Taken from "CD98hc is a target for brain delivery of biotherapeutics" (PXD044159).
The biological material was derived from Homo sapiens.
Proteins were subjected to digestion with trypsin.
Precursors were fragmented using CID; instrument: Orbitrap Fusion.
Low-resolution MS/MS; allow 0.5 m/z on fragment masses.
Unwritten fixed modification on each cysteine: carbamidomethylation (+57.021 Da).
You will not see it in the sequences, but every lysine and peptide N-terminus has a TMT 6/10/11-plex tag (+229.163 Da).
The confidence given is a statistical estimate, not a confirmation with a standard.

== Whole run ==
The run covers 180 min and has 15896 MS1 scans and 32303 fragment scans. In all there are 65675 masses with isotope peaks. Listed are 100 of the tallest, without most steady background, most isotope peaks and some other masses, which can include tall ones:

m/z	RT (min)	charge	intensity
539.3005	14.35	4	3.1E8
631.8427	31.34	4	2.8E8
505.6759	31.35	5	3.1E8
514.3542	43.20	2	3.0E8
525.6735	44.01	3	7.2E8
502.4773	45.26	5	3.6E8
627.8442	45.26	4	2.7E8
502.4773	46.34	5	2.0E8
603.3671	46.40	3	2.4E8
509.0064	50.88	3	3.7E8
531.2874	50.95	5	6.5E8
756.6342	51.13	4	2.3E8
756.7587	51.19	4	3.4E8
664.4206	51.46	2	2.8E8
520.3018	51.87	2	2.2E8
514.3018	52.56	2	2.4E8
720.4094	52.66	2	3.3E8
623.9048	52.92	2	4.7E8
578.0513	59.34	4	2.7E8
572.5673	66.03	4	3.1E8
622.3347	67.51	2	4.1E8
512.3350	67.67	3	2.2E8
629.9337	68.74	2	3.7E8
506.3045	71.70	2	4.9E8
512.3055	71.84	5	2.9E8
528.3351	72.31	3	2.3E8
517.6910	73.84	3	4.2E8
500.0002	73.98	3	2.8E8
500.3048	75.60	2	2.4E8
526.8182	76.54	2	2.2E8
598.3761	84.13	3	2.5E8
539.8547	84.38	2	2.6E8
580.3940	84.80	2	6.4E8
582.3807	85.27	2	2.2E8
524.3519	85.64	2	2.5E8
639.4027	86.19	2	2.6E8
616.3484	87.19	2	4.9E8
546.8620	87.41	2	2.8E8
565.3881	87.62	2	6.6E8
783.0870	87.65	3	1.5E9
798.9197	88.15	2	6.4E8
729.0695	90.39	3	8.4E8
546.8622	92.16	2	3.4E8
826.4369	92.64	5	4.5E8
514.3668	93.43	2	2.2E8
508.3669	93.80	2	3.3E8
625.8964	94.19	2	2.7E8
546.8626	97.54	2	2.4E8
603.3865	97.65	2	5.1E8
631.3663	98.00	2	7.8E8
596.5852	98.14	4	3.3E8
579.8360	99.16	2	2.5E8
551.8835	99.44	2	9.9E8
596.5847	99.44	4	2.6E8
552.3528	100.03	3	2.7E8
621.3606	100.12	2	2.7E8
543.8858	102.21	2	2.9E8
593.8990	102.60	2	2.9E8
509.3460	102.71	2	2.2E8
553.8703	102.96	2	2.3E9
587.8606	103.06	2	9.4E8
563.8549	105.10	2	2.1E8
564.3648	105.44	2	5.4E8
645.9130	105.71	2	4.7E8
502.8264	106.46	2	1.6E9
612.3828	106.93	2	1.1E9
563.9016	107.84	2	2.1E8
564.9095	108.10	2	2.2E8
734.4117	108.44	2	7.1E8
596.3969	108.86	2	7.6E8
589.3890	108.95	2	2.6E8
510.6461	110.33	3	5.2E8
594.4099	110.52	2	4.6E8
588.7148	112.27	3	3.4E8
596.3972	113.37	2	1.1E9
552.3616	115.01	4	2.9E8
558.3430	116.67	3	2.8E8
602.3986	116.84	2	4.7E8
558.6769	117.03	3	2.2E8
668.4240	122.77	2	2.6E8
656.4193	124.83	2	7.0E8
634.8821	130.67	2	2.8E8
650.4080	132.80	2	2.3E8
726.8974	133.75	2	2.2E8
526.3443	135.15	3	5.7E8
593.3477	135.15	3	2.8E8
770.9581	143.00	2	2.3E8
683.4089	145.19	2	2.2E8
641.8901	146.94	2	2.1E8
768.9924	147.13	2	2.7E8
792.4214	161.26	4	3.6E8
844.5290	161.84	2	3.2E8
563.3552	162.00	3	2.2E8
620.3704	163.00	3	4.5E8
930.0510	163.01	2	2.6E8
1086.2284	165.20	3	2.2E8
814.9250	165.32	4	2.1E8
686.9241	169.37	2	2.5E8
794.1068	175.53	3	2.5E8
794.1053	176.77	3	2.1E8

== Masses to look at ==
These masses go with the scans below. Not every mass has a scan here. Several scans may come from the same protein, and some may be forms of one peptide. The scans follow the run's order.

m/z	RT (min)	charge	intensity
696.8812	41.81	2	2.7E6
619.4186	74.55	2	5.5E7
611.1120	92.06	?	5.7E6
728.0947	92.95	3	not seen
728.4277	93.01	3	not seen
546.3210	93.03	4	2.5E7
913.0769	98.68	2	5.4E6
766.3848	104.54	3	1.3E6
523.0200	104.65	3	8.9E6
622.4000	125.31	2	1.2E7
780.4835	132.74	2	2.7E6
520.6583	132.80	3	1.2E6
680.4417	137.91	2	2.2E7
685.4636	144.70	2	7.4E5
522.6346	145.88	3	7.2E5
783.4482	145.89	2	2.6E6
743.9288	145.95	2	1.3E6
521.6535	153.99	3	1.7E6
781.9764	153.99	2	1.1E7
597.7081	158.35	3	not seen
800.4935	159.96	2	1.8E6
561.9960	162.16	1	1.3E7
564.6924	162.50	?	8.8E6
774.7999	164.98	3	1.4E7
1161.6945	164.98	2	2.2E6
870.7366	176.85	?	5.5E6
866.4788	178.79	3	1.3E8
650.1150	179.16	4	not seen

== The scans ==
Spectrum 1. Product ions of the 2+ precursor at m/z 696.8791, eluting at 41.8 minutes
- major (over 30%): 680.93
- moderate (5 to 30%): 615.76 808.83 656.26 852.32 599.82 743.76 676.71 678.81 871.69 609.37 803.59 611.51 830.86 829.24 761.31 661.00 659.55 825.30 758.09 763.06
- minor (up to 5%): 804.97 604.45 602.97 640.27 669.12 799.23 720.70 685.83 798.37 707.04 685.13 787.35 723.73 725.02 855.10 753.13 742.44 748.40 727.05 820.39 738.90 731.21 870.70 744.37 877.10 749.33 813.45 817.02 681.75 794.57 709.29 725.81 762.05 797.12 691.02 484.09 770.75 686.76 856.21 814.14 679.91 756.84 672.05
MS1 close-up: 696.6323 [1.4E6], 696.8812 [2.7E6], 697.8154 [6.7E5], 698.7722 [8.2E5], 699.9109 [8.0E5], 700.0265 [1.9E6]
Possible peptides: unassigned

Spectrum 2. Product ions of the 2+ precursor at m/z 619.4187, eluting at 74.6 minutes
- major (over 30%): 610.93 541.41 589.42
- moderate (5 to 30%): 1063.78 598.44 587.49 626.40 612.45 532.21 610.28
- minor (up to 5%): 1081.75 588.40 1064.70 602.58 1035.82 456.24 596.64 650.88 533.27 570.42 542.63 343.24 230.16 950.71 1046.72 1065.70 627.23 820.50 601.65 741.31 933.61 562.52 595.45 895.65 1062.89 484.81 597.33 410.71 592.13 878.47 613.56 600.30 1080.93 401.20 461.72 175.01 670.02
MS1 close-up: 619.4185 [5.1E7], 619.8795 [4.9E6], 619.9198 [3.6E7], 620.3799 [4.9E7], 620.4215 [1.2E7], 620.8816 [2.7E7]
Possible peptides:
- LLRPQILR: 99%
Annotation: 343.24 [b(1)+], 456.24 [b(2)+], 612.45 [b(3)+], 613.56 [b(3)+ iso1], 626.40 [y(5)+], 627.23 [y(5)+ iso1], 950.71 [b(6)+], 1035.82 [a(7)+], 1063.78 [b(7)+], 1064.70 [b(7)+ iso1]

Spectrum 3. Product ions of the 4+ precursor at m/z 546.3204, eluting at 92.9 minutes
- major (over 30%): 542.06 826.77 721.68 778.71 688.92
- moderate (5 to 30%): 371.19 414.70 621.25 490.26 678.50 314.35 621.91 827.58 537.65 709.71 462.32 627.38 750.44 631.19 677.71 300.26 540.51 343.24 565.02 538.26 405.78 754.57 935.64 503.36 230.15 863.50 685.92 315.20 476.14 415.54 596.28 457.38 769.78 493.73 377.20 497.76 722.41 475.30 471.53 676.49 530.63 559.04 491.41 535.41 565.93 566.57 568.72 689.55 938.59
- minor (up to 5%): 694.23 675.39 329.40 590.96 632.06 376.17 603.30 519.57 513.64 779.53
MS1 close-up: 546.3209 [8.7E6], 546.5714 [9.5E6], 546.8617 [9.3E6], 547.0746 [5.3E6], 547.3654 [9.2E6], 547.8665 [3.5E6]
Possible peptides:
- FLHNSILRPSLQASTLR: 98%
Annotation: 314.35 [b(3)++], 377.20 [b(1)+], 414.70 [b(5)++ or y(11)+++], 462.32 [a(2)+], 476.14 [y(4)+], 490.26 [b(2)+], 491.41 [b(2)+ iso1], 542.06 [prec-H2O++++], 565.02 [y(10)++], 621.25 [y(11)++], 627.38 [b(3)+], 675.39 [y(6)+], 688.92 [b(10)-H2O++], 721.68 [y(13)++], 754.57 [b(11)++], 778.71 [y(14)++]

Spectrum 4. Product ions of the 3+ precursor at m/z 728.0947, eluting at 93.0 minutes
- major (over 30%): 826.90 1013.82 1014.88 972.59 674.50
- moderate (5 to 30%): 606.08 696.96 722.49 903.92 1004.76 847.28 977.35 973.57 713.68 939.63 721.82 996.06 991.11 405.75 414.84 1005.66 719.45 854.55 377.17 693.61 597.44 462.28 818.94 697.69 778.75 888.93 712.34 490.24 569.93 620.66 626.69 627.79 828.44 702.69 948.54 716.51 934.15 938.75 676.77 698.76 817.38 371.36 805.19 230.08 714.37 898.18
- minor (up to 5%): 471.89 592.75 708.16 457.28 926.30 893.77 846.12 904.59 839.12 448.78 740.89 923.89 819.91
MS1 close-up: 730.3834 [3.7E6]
The same neutral mass as scan 3, at another charge and at about the same time. The peaks in common include scan 3's b(1)+, b(2)+, y(13)++ and y(14)++.
Possible peptides:
- FLHNSILRPSLQASTLR: 99%
Annotation: 377.17 [b(1)+], 414.84 [b(5)++ or y(11)+++], 462.28 [a(2)+], 490.24 [b(2)+], 606.08 [b(8)++], 721.82 [y(13)++], 778.75 [y(14)++], 818.94 [b(12)++], 828.44 [b(5)+], 847.28 [y(15)++], 903.92 [y(16)++], 972.59 [y(9)+], 973.57 [y(9)+ iso1], 996.06 [b(16)-NH3++ or b(16)-H2O++], 1004.76 [b(16)++]

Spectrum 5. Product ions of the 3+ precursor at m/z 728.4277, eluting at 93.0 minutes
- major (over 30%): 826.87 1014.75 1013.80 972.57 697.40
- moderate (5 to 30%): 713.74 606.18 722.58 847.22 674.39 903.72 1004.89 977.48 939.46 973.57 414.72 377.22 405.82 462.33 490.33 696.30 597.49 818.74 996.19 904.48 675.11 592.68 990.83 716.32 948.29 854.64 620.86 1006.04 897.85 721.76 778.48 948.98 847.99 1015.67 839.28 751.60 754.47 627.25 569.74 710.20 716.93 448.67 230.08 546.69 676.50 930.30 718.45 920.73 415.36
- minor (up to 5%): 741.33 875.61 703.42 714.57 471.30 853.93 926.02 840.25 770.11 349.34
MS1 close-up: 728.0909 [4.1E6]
Possible peptides:
- FLHNSILRPSLQASTLR with an M+1 precursor: 99%
Annotation: 349.34 [a(1)+], 377.22 [b(1)+], 414.72 [b(5)++ or y(11)+++], 462.33 [a(2)+], 490.33 [b(2)+], 606.18 [b(8)++], 627.25 [b(3)+], 741.33 [b(4)+], 754.47 [b(11)++], 778.48 [y(14)++], 818.74 [b(12)++], 847.22 [y(15)++], 875.61 [y(8)+], 903.72 [y(16)++], 948.29 [b(15)++], 972.57 [y(9)+], 973.57 [y(9)+ iso1], 1004.89 [b(16)++]

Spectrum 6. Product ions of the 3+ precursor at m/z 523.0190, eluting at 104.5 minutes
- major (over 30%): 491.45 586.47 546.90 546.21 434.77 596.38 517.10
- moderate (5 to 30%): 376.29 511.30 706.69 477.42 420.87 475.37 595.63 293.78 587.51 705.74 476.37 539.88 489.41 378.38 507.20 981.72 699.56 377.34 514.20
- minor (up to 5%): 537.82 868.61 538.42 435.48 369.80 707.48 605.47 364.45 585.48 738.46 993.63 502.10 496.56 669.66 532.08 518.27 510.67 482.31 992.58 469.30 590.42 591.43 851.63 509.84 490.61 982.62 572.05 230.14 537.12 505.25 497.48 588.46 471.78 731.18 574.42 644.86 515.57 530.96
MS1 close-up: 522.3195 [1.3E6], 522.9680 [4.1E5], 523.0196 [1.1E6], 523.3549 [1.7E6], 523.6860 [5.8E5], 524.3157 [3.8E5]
Possible peptides:
- RLQQLLPLK: 99%
Annotation: 293.78 [y(3)++], 376.29 [y(1)+], 377.34 [y(1)+ iso1], 378.38 [b(4)++], 434.77 [b(5)++], 489.41 [y(2)+], 491.45 [b(6)++], 517.10 [prec-H2O+++], 539.88 [b(7)++], 586.47 [y(3)+], 587.51 [y(3)+ iso1], 596.38 [b(8)++], 699.56 [y(4)+], 738.46 [b(4)-NH3+], 851.63 [b(5)-NH3+], 868.61 [b(5)+], 981.72 [b(6)+], 982.62 [b(6)+ iso1]

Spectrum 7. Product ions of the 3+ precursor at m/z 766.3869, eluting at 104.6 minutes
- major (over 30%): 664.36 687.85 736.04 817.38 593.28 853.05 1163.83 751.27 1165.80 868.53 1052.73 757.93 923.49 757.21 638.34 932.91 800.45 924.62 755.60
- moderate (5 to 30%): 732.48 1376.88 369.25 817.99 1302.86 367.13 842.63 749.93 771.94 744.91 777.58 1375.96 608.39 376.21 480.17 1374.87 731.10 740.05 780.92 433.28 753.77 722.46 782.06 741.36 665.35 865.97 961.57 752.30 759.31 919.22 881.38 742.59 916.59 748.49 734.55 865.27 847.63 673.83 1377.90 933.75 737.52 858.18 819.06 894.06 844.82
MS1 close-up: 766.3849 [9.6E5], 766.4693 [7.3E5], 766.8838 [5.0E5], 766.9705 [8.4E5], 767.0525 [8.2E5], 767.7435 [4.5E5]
Possible peptides:
- QTWHVSCFVCVACGK: 99%
Annotation: 376.21 [y(1)+], 433.28 [y(2)+], 593.28 [y(3)+], 638.34 [b(8)++], 664.36 [y(4)+], 687.85 [b(9)++], 817.38 [b(11)++], 853.05 [b(12)++], 881.38 [b(5)+], 923.49 [y(6)+], 932.91 [b(13)++], 961.57 [b(14)++ or y(14)-H2O++], 1374.87 [b(9)+]

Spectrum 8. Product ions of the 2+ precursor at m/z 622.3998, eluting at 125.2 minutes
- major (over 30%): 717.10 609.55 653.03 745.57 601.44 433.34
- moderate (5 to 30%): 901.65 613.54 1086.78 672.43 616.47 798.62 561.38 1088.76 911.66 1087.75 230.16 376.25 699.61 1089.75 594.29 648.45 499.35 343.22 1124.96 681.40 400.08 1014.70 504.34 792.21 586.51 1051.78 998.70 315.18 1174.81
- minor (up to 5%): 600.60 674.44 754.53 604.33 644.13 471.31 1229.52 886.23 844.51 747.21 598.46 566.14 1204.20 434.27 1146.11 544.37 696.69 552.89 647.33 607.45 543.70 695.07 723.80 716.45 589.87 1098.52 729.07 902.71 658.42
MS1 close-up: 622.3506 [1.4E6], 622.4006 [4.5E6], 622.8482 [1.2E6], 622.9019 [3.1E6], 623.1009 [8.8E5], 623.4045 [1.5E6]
Possible peptides:
- LGVSLVLSAR: 99%
Annotation: 343.22 [b(1)+], 499.35 [b(3)+], 586.51 [b(4)+], 613.54 [prec-H2O++], 658.42 [y(6)+], 699.61 [b(5)+], 745.57 [y(7)+], 798.62 [b(6)+], 844.51 [y(8)+], 901.65 [y(9)+], 902.71 [y(9)+ iso1], 911.66 [b(7)+], 998.70 [b(8)+], 1051.78 [b(9)-H2O+]

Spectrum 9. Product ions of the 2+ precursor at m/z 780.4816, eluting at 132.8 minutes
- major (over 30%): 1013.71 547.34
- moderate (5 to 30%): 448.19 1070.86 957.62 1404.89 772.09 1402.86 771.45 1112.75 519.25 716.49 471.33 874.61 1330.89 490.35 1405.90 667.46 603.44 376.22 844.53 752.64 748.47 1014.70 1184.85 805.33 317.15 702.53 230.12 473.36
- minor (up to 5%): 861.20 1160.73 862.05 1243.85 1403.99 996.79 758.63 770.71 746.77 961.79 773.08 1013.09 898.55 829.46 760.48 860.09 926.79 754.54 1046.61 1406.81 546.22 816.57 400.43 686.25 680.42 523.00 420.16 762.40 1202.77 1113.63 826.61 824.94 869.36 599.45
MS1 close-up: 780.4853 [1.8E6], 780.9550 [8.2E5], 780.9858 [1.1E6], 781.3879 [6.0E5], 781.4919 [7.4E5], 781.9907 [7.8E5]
Possible peptides:
- SMVPSILINK: 99%
Annotation: 317.15 [b(1)+], 376.22 [y(1)+], 448.19 [b(2)+], 473.36 [y(2)-NH3+], 490.35 [y(2)+], 519.25 [a(3)+], 547.34 [b(3)+], 603.44 [y(3)+], 716.49 [y(4)+], 771.45 [prec-H2O++], 816.57 [a(6)+], 826.61 [b(6)-H2O+], 844.53 [b(6)+], 898.55 [y(6)-H2O+], 957.62 [b(7)+], 1013.71 [y(7)+], 1014.70 [y(7)+ iso1], 1070.86 [b(8)+], 1112.75 [y(8)+], 1113.63 [y(8)+ iso1], 1184.85 [b(9)+], 1243.85 [y(9)+]

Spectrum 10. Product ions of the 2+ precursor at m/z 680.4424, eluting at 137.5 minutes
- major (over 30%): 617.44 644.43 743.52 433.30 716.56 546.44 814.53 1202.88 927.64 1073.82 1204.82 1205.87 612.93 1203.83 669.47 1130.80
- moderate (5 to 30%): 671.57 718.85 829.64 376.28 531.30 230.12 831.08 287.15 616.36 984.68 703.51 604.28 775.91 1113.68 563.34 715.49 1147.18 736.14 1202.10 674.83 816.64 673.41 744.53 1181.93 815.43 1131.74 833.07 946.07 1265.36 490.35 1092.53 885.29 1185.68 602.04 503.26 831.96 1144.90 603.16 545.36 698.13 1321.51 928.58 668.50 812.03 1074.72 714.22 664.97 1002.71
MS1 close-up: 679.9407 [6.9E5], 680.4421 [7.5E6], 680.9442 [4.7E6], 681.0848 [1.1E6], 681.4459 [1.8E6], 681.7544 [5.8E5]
Possible peptides:
- GPFLVALGK: 99%
Annotation: 287.15 [b(1)+], 376.28 [y(1)+], 433.30 [y(2)+], 503.26 [a(3)+], 531.30 [b(3)+], 546.44 [y(3)+], 617.44 [y(4)+], 644.43 [b(4)+], 671.57 [prec-H2O++], 715.49 [a(5)+], 716.56 [y(5)+], 743.52 [b(5)+], 744.53 [b(5)+ iso1], 814.53 [b(6)+], 815.43 [b(6)+ iso1], 829.64 [y(6)+], 927.64 [b(7)+], 928.58 [b(7)+ iso1], 984.68 [b(8)+], 1073.82 [y(8)+], 1074.72 [y(8)+ iso1]

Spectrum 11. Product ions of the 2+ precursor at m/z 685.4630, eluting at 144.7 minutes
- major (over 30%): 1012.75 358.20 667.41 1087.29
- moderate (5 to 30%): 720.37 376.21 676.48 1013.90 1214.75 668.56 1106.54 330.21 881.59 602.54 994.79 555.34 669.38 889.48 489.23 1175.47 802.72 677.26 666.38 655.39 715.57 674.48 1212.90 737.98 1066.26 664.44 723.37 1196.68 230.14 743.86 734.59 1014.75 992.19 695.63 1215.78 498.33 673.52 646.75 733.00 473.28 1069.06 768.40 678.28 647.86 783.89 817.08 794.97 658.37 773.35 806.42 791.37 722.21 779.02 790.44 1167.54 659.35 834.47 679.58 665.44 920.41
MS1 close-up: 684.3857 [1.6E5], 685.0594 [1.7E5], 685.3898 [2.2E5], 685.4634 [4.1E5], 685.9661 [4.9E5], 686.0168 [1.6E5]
Possible peptides:
- QPLSLLLK: 99%
Annotation: 330.21 [a(1)+], 376.21 [y(1)+], 489.23 [y(2)+], 602.54 [y(3)+], 655.39 [b(4)+], 676.48 [prec-H2O++], 715.57 [y(4)+], 768.40 [b(5)+], 802.72 [y(5)+], 881.59 [b(6)+], 994.79 [b(7)+ or y(7)-H2O+], 1012.75 [y(7)+], 1013.90 [y(7)+ iso1]

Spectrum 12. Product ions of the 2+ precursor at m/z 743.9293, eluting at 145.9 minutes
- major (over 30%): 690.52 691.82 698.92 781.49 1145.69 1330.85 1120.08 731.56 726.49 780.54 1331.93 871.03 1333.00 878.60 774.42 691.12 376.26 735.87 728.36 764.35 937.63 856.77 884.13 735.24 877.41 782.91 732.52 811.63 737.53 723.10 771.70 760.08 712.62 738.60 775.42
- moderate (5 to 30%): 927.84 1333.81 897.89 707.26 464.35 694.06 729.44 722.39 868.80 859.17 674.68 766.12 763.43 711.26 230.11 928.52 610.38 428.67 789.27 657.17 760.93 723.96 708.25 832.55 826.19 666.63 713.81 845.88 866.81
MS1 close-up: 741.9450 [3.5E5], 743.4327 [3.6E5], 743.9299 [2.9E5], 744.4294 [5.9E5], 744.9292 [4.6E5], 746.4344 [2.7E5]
Possible peptides:
- LGCFGLFSK: 45%
- IGCFGLFSK: 45%
Annotation (best match): 376.26 [y(1)+], 464.35 [y(6)++], 610.38 [y(3)+], 707.26 [b(4)+], 735.24 [prec-H2O++], 763.43 [y(5)-NH3+], 764.35 [b(5)+], 780.54 [y(5)+], 877.41 [b(6)+]

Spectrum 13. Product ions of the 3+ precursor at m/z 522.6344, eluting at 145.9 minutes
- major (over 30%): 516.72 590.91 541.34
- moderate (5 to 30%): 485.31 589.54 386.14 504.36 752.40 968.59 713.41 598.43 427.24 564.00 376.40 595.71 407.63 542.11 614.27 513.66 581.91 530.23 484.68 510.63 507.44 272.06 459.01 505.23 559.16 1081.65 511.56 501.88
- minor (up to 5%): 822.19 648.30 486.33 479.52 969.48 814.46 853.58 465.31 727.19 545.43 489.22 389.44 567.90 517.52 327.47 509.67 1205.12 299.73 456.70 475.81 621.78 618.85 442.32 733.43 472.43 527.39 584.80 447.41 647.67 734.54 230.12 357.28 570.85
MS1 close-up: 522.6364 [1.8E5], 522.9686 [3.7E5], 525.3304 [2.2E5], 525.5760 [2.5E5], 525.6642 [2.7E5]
Possible peptides:
- VLFYTDLVNPR: 99%
Annotation: 272.06 [y(2)+], 299.73 [y(5)++], 357.28 [y(6)++], 386.14 [y(3)+], 407.63 [y(7)++], 427.24 [b(5)++], 442.32 [b(2)+], 485.31 [y(4)+], 486.33 [y(4)+ iso1], 489.22 [y(8)++], 516.72 [prec-H2O+++], 541.34 [b(7)++], 581.91 [b(8)-H2O++], 589.54 [b(3)+], 590.91 [b(8)++], 598.43 [y(5)+], 713.41 [y(6)+], 752.40 [b(4)+], 814.46 [y(7)+], 853.58 [b(5)+], 968.59 [b(6)+], 969.48 [b(6)+ iso1], 1081.65 [b(7)+]

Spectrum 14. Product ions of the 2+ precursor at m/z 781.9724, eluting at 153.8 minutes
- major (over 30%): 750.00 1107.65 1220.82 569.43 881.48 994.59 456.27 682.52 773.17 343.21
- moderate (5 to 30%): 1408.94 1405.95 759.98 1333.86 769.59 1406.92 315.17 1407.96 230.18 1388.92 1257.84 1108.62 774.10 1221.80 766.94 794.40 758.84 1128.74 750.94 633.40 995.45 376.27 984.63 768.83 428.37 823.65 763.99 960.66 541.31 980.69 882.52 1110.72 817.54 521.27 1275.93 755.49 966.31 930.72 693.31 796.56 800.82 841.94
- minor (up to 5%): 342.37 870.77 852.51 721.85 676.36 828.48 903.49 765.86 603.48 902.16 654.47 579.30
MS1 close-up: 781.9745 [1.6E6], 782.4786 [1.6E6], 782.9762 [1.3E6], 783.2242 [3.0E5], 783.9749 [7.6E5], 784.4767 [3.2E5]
Possible peptides:
- LILISTNGSFIR: 90%
Annotation: 315.17 [a(1)+], 343.21 [b(1)+], 428.37 [a(2)+], 456.27 [b(2)+], 541.31 [a(3)+], 569.43 [b(3)+], 579.30 [y(5)+], 654.47 [a(4)+], 676.36 [y(6)-NH3+], 682.52 [b(4)+], 693.31 [y(6)+], 769.59 [b(5)+], 773.17 [prec-H2O++], 794.40 [y(7)+], 852.51 [b(6)-H2O+], 870.77 [b(6)+], 881.48 [y(8)+], 882.52 [y(8)+ iso1], 984.63 [b(7)+], 994.59 [y(9)+], 995.45 [y(9)+ iso1], 1107.65 [y(10)+], 1108.62 [y(10)+ iso1], 1110.72 [b(9)-H2O+], 1128.74 [b(9)+], 1220.82 [y(11)+], 1221.80 [y(11)+ iso1], 1257.84 [b(10)-H2O+], 1275.93 [b(10)+], 1388.92 [b(11)+]

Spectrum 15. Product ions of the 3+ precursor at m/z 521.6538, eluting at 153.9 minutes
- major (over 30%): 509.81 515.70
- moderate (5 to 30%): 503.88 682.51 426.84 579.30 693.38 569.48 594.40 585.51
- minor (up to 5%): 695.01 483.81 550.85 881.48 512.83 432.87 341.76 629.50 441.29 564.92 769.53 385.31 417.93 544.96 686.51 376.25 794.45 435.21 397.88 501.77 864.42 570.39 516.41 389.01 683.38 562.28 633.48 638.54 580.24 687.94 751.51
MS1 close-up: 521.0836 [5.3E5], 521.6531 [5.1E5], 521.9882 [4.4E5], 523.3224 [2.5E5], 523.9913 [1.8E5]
Same neutral mass as scan 14, in a different charge state and at about the same time. Shared peaks include scan 14's b(3)+, b(4)+, b(5)+, y(5)+, y(6)+, y(7)+ and y(8)+.
Possible peptides:
- LILISTNGSFIR: 99%
Annotation: 426.84 [b(6)-H2O++], 441.29 [y(8)++], 483.81 [b(7)-H2O++], 515.70 [prec-H2O+++], 564.92 [b(9)++], 569.48 [b(3)+], 570.39 [b(3)+ iso1], 579.30 [y(5)+], 580.24 [y(5)+ iso1], 629.50 [b(10)-H2O++], 682.51 [b(4)+], 683.38 [b(4)+ iso1], 693.38 [y(6)+], 695.01 [b(11)++], 769.53 [b(5)+], 794.45 [y(7)+], 881.48 [y(8)+]

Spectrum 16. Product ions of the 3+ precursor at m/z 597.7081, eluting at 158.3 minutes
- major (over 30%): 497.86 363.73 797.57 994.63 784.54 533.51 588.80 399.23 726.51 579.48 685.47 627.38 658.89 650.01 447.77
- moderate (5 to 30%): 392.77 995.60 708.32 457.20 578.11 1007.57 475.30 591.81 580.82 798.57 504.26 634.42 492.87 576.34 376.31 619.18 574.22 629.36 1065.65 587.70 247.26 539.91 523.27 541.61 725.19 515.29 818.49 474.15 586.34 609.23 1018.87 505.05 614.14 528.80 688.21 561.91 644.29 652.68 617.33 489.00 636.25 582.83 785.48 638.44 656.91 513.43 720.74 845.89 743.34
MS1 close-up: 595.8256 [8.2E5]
Possible peptides:
- VGQLVAPLPLGTGALR: 90%
Annotation: 392.77 [y(8)++], 399.23 [y(4)-NH3+ or b(6)++], 489.00 [y(10)-H2O++], 497.86 [y(10)++], 504.26 [b(8)++], 533.51 [y(11)++], 574.22 [y(6)+ or y(12)-H2O++], 582.83 [y(12)++], 591.81 [prec-H2O+++], 627.38 [b(4)+], 726.51 [b(5)+], 743.34 [b(14)-H2O++], 784.54 [y(8)+], 785.48 [y(8)+ iso1], 797.57 [b(6)+], 798.57 [b(6)+ iso1], 994.63 [y(10)+], 995.60 [y(10)+ iso1], 1007.57 [b(8)+], 1065.65 [y(11)+]

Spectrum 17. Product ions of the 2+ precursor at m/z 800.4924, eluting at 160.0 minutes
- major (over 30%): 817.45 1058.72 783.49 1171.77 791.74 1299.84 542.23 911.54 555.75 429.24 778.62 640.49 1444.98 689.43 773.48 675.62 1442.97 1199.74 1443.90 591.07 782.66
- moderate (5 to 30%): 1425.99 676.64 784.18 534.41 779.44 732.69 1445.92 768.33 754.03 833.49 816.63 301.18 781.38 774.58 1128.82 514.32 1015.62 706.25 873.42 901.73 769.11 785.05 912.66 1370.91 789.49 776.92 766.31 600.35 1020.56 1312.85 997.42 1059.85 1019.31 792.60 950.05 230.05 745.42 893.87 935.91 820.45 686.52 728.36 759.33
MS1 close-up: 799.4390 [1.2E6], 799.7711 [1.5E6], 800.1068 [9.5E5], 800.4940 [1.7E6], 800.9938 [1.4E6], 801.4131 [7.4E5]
Possible peptides:
- AQLFQPTIALLR: 99%
Annotation: 301.18 [b(1)+], 429.24 [b(2)+], 514.32 [a(3)+], 542.23 [b(3)+], 686.52 [y(6)+], 689.43 [b(4)+], 783.49 [y(7)+], 789.49 [a(5)+], 791.74 [prec-H2O++], 817.45 [b(5)+], 911.54 [y(8)+], 912.66 [y(8)+ iso1], 1015.62 [b(7)+], 1058.72 [y(9)+], 1059.85 [y(9)+ iso1], 1128.82 [b(8)+], 1171.77 [y(10)+], 1199.74 [b(9)+], 1299.84 [y(11)+], 1312.85 [b(10)+], 1425.99 [b(11)+]

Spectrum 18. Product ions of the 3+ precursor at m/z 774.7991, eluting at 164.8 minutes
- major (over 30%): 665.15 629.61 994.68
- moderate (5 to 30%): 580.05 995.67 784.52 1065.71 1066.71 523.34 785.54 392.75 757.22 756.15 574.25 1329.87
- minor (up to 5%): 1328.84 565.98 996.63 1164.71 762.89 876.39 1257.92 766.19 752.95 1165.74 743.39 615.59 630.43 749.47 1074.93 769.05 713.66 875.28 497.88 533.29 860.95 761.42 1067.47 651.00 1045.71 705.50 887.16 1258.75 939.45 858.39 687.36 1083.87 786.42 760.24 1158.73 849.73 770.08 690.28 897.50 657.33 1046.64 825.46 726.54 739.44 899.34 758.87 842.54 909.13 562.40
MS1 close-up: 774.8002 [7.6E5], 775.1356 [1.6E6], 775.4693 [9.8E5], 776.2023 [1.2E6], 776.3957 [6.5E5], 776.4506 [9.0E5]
Relative to scan 16, this peptide measures about 531.27 Da heavier. The peaks in common include that scan's y(8)+, y(8)++, y(10)+, y(10)++, y(11)+ and y(11)++. Moved by the same mass: scan 16's b(4)+ to 1158.73 (b(8)+ here), b(5)+ to 1257.92 (b(9)+ here), b(6)+ to 1328.84 (b(10)+ here).
Possible peptides:
- VREFVGQLVAPLPLGTGALR: 99%
Annotation: 392.75 [y(8)++], 497.88 [y(10)++], 523.34 [b(7)++], 533.29 [y(11)++], 580.05 [b(8)++], 629.61 [b(9)++], 665.15 [b(10)++], 713.66 [b(11)++], 743.39 [b(4)-H2O+], 761.42 [b(4)+], 784.52 [y(8)+], 785.54 [y(8)+ iso1], 875.28 [b(14)++], 994.68 [y(10)+], 995.67 [y(10)+ iso1], 1045.71 [b(7)+], 1046.64 [b(7)+ iso1], 1065.71 [y(11)+], 1066.71 [y(11)+ iso1], 1074.93 [b(19)++], 1158.73 [b(8)+], 1164.71 [y(12)+], 1165.74 [y(12)+ iso1], 1257.92 [b(9)+], 1258.75 [b(9)+ iso1], 1328.84 [b(10)+], 1329.87 [b(10)+ iso1]

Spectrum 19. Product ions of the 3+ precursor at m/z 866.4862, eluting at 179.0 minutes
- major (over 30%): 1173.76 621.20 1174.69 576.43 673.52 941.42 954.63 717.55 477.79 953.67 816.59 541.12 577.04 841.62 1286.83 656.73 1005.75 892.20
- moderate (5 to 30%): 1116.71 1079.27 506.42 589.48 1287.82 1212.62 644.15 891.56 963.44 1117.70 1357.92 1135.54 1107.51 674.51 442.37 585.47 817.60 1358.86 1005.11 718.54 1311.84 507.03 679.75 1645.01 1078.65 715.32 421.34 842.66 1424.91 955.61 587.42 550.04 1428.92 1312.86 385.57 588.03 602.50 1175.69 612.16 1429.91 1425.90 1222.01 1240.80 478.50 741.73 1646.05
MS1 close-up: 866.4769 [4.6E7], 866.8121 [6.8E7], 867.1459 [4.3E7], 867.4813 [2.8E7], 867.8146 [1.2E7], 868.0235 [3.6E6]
Possible peptides:
- VSWAPALGSAAALGYHVQFGPLR: 90%
Annotation: 442.37 [y(4)+], 506.42 [b(8)++], 550.04 [b(9)++ or y(9)-H2O++], 585.47 [b(10)++ or b(3)-NH3+], 587.42 [y(10)++], 589.48 [y(5)+], 602.50 [b(3)+], 612.16 [b(11)-H2O++], 621.20 [b(11)++], 644.15 [y(11)++], 656.73 [b(12)++], 673.52 [b(4)+], 674.51 [b(4)+ iso1], 679.75 [y(12)++], 715.32 [y(13)++], 717.55 [y(6)+], 718.54 [y(6)+ iso1], 741.73 [b(14)++], 816.59 [y(7)+], 817.60 [y(7)+ iso1], 841.62 [b(6)+], 842.66 [b(6)+ iso1], 891.56 [b(16)++], 941.42 [b(17)++], 953.67 [y(8)+], 954.63 [b(7)+], 955.61 [b(7)+ iso1], 963.44 [y(19)++], 1005.11 [b(18)++], 1078.65 [b(19)++], 1107.51 [b(20)++], 1116.71 [y(9)+], 1117.70 [y(9)+ iso1], 1135.54 [y(22)++], 1173.76 [y(10)+], 1174.69 [y(10)+ iso1], 1212.62 [b(22)++], 1240.80 [b(11)+], 1286.83 [y(11)+], 1287.82 [y(11)+ iso1], 1311.84 [b(12)+], 1312.86 [b(12)+ iso1], 1357.92 [y(12)+], 1358.86 [y(12)+ iso1], 1424.91 [b(13)+], 1425.90 [b(13)+ iso1], 1428.92 [y(13)+], 1429.91 [y(13)+ iso1], 1645.01 [b(15)+], 1646.05 [b(15)+ iso1]

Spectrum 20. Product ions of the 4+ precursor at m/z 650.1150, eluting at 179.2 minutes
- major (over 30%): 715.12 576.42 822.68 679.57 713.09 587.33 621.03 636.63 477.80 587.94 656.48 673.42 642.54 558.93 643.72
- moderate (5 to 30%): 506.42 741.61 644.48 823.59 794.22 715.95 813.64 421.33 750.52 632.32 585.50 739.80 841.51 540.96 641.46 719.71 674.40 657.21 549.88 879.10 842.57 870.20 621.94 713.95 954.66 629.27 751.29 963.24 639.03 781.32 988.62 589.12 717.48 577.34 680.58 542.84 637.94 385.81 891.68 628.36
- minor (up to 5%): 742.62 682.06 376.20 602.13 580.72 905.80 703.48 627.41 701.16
The same neutral mass as scan 19, at another charge and at about the same time. The peaks in common include that scan's b(12)++, b(14)++, b(16)++, y(6)+, y(10)++, y(12)++, y(13)++ and y(19)++.
Possible peptides:
- VSWAPALGSAAALGYHVQFGPLR: 90%
Annotation: 558.93 [y(9)++], 587.33 [y(10)++], 621.03 [b(11)++], 642.54 [y(19)+++], 656.48 [b(12)++], 673.42 [b(4)+], 674.40 [b(4)+ iso1], 679.57 [y(12)++], 713.09 [b(13)++], 715.12 [y(13)++], 717.48 [y(6)+], 741.61 [b(14)++], 750.52 [y(14)++], 794.22 [y(15)++], 822.68 [y(16)++], 841.51 [b(6)+], 842.57 [b(6)+ iso1], 870.20 [y(17)-H2O++], 879.10 [y(17)++], 891.68 [b(16)++], 963.24 [y(19)++]

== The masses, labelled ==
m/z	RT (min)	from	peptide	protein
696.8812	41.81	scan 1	unlabelled	-
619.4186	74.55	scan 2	LLRPQILR	VWA1
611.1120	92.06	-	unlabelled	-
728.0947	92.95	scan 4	FLHNSILRPSLQASTLR	GGT5
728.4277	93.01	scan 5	FLHNSILRPSLQASTLR with an M+1 precursor	GGT5
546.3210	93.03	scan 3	FLHNSILRPSLQASTLR	GGT5
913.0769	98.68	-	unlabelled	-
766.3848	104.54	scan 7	QTWHVSCFVCVACGK	PDLIM5
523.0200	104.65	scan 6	RLQQLLPLK	GGCX
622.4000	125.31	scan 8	LGVSLVLSAR	DHRS7
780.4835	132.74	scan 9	SMVPSILINK	GGT5
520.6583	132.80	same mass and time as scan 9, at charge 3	SMVPSILINK	GGT5
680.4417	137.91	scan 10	GPFLVALGK	PDLIM5
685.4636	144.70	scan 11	QPLSLLLK	MDH2
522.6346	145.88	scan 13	VLFYTDLVNPR	NID2
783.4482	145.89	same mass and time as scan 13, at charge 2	VLFYTDLVNPR	NID2
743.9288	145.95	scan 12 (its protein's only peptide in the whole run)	LGCFGLFSK (I or L uncertain)	DENND2B (or a close relative) (rests on one peptide)
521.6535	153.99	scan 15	LILISTNGSFIR	WDR82
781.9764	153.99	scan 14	LILISTNGSFIR	WDR82
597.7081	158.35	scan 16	VGQLVAPLPLGTGALR	VWA1
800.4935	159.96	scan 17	AQLFQPTIALLR	GGT5
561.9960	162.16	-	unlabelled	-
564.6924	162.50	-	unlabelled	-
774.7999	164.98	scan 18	VREFVGQLVAPLPLGTGALR	VWA1
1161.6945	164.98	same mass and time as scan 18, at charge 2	VREFVGQLVAPLPLGTGALR	VWA1
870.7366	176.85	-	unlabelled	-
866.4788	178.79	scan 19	VSWAPALGSAAALGYHVQFGPLR	VWA1
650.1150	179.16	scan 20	VSWAPALGSAAALGYHVQFGPLR	VWA1

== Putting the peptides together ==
- Scans 2, 16, 18, 19 and 20: 4 peptides of von Willebrand factor A domain-containing protein 1 (VWA1, Q6PCB0). These scans cover residues 53-72, 291-298 and 350-372 of its 445 residues.
- Scans 3, 4, 5, 9 and 17: 3 peptides of Glutathione hydrolase 5 proenzyme (GGT5, P36269). These scans cover residues 160-171, 183-199 and 470-479 of its 586 residues.
- Scans 7 and 10: 2 peptides of PDZ and LIM domain protein 5 (PDLIM5, Q96HC4). These scans cover residues 429-437 and 496-510 of its 596 residues.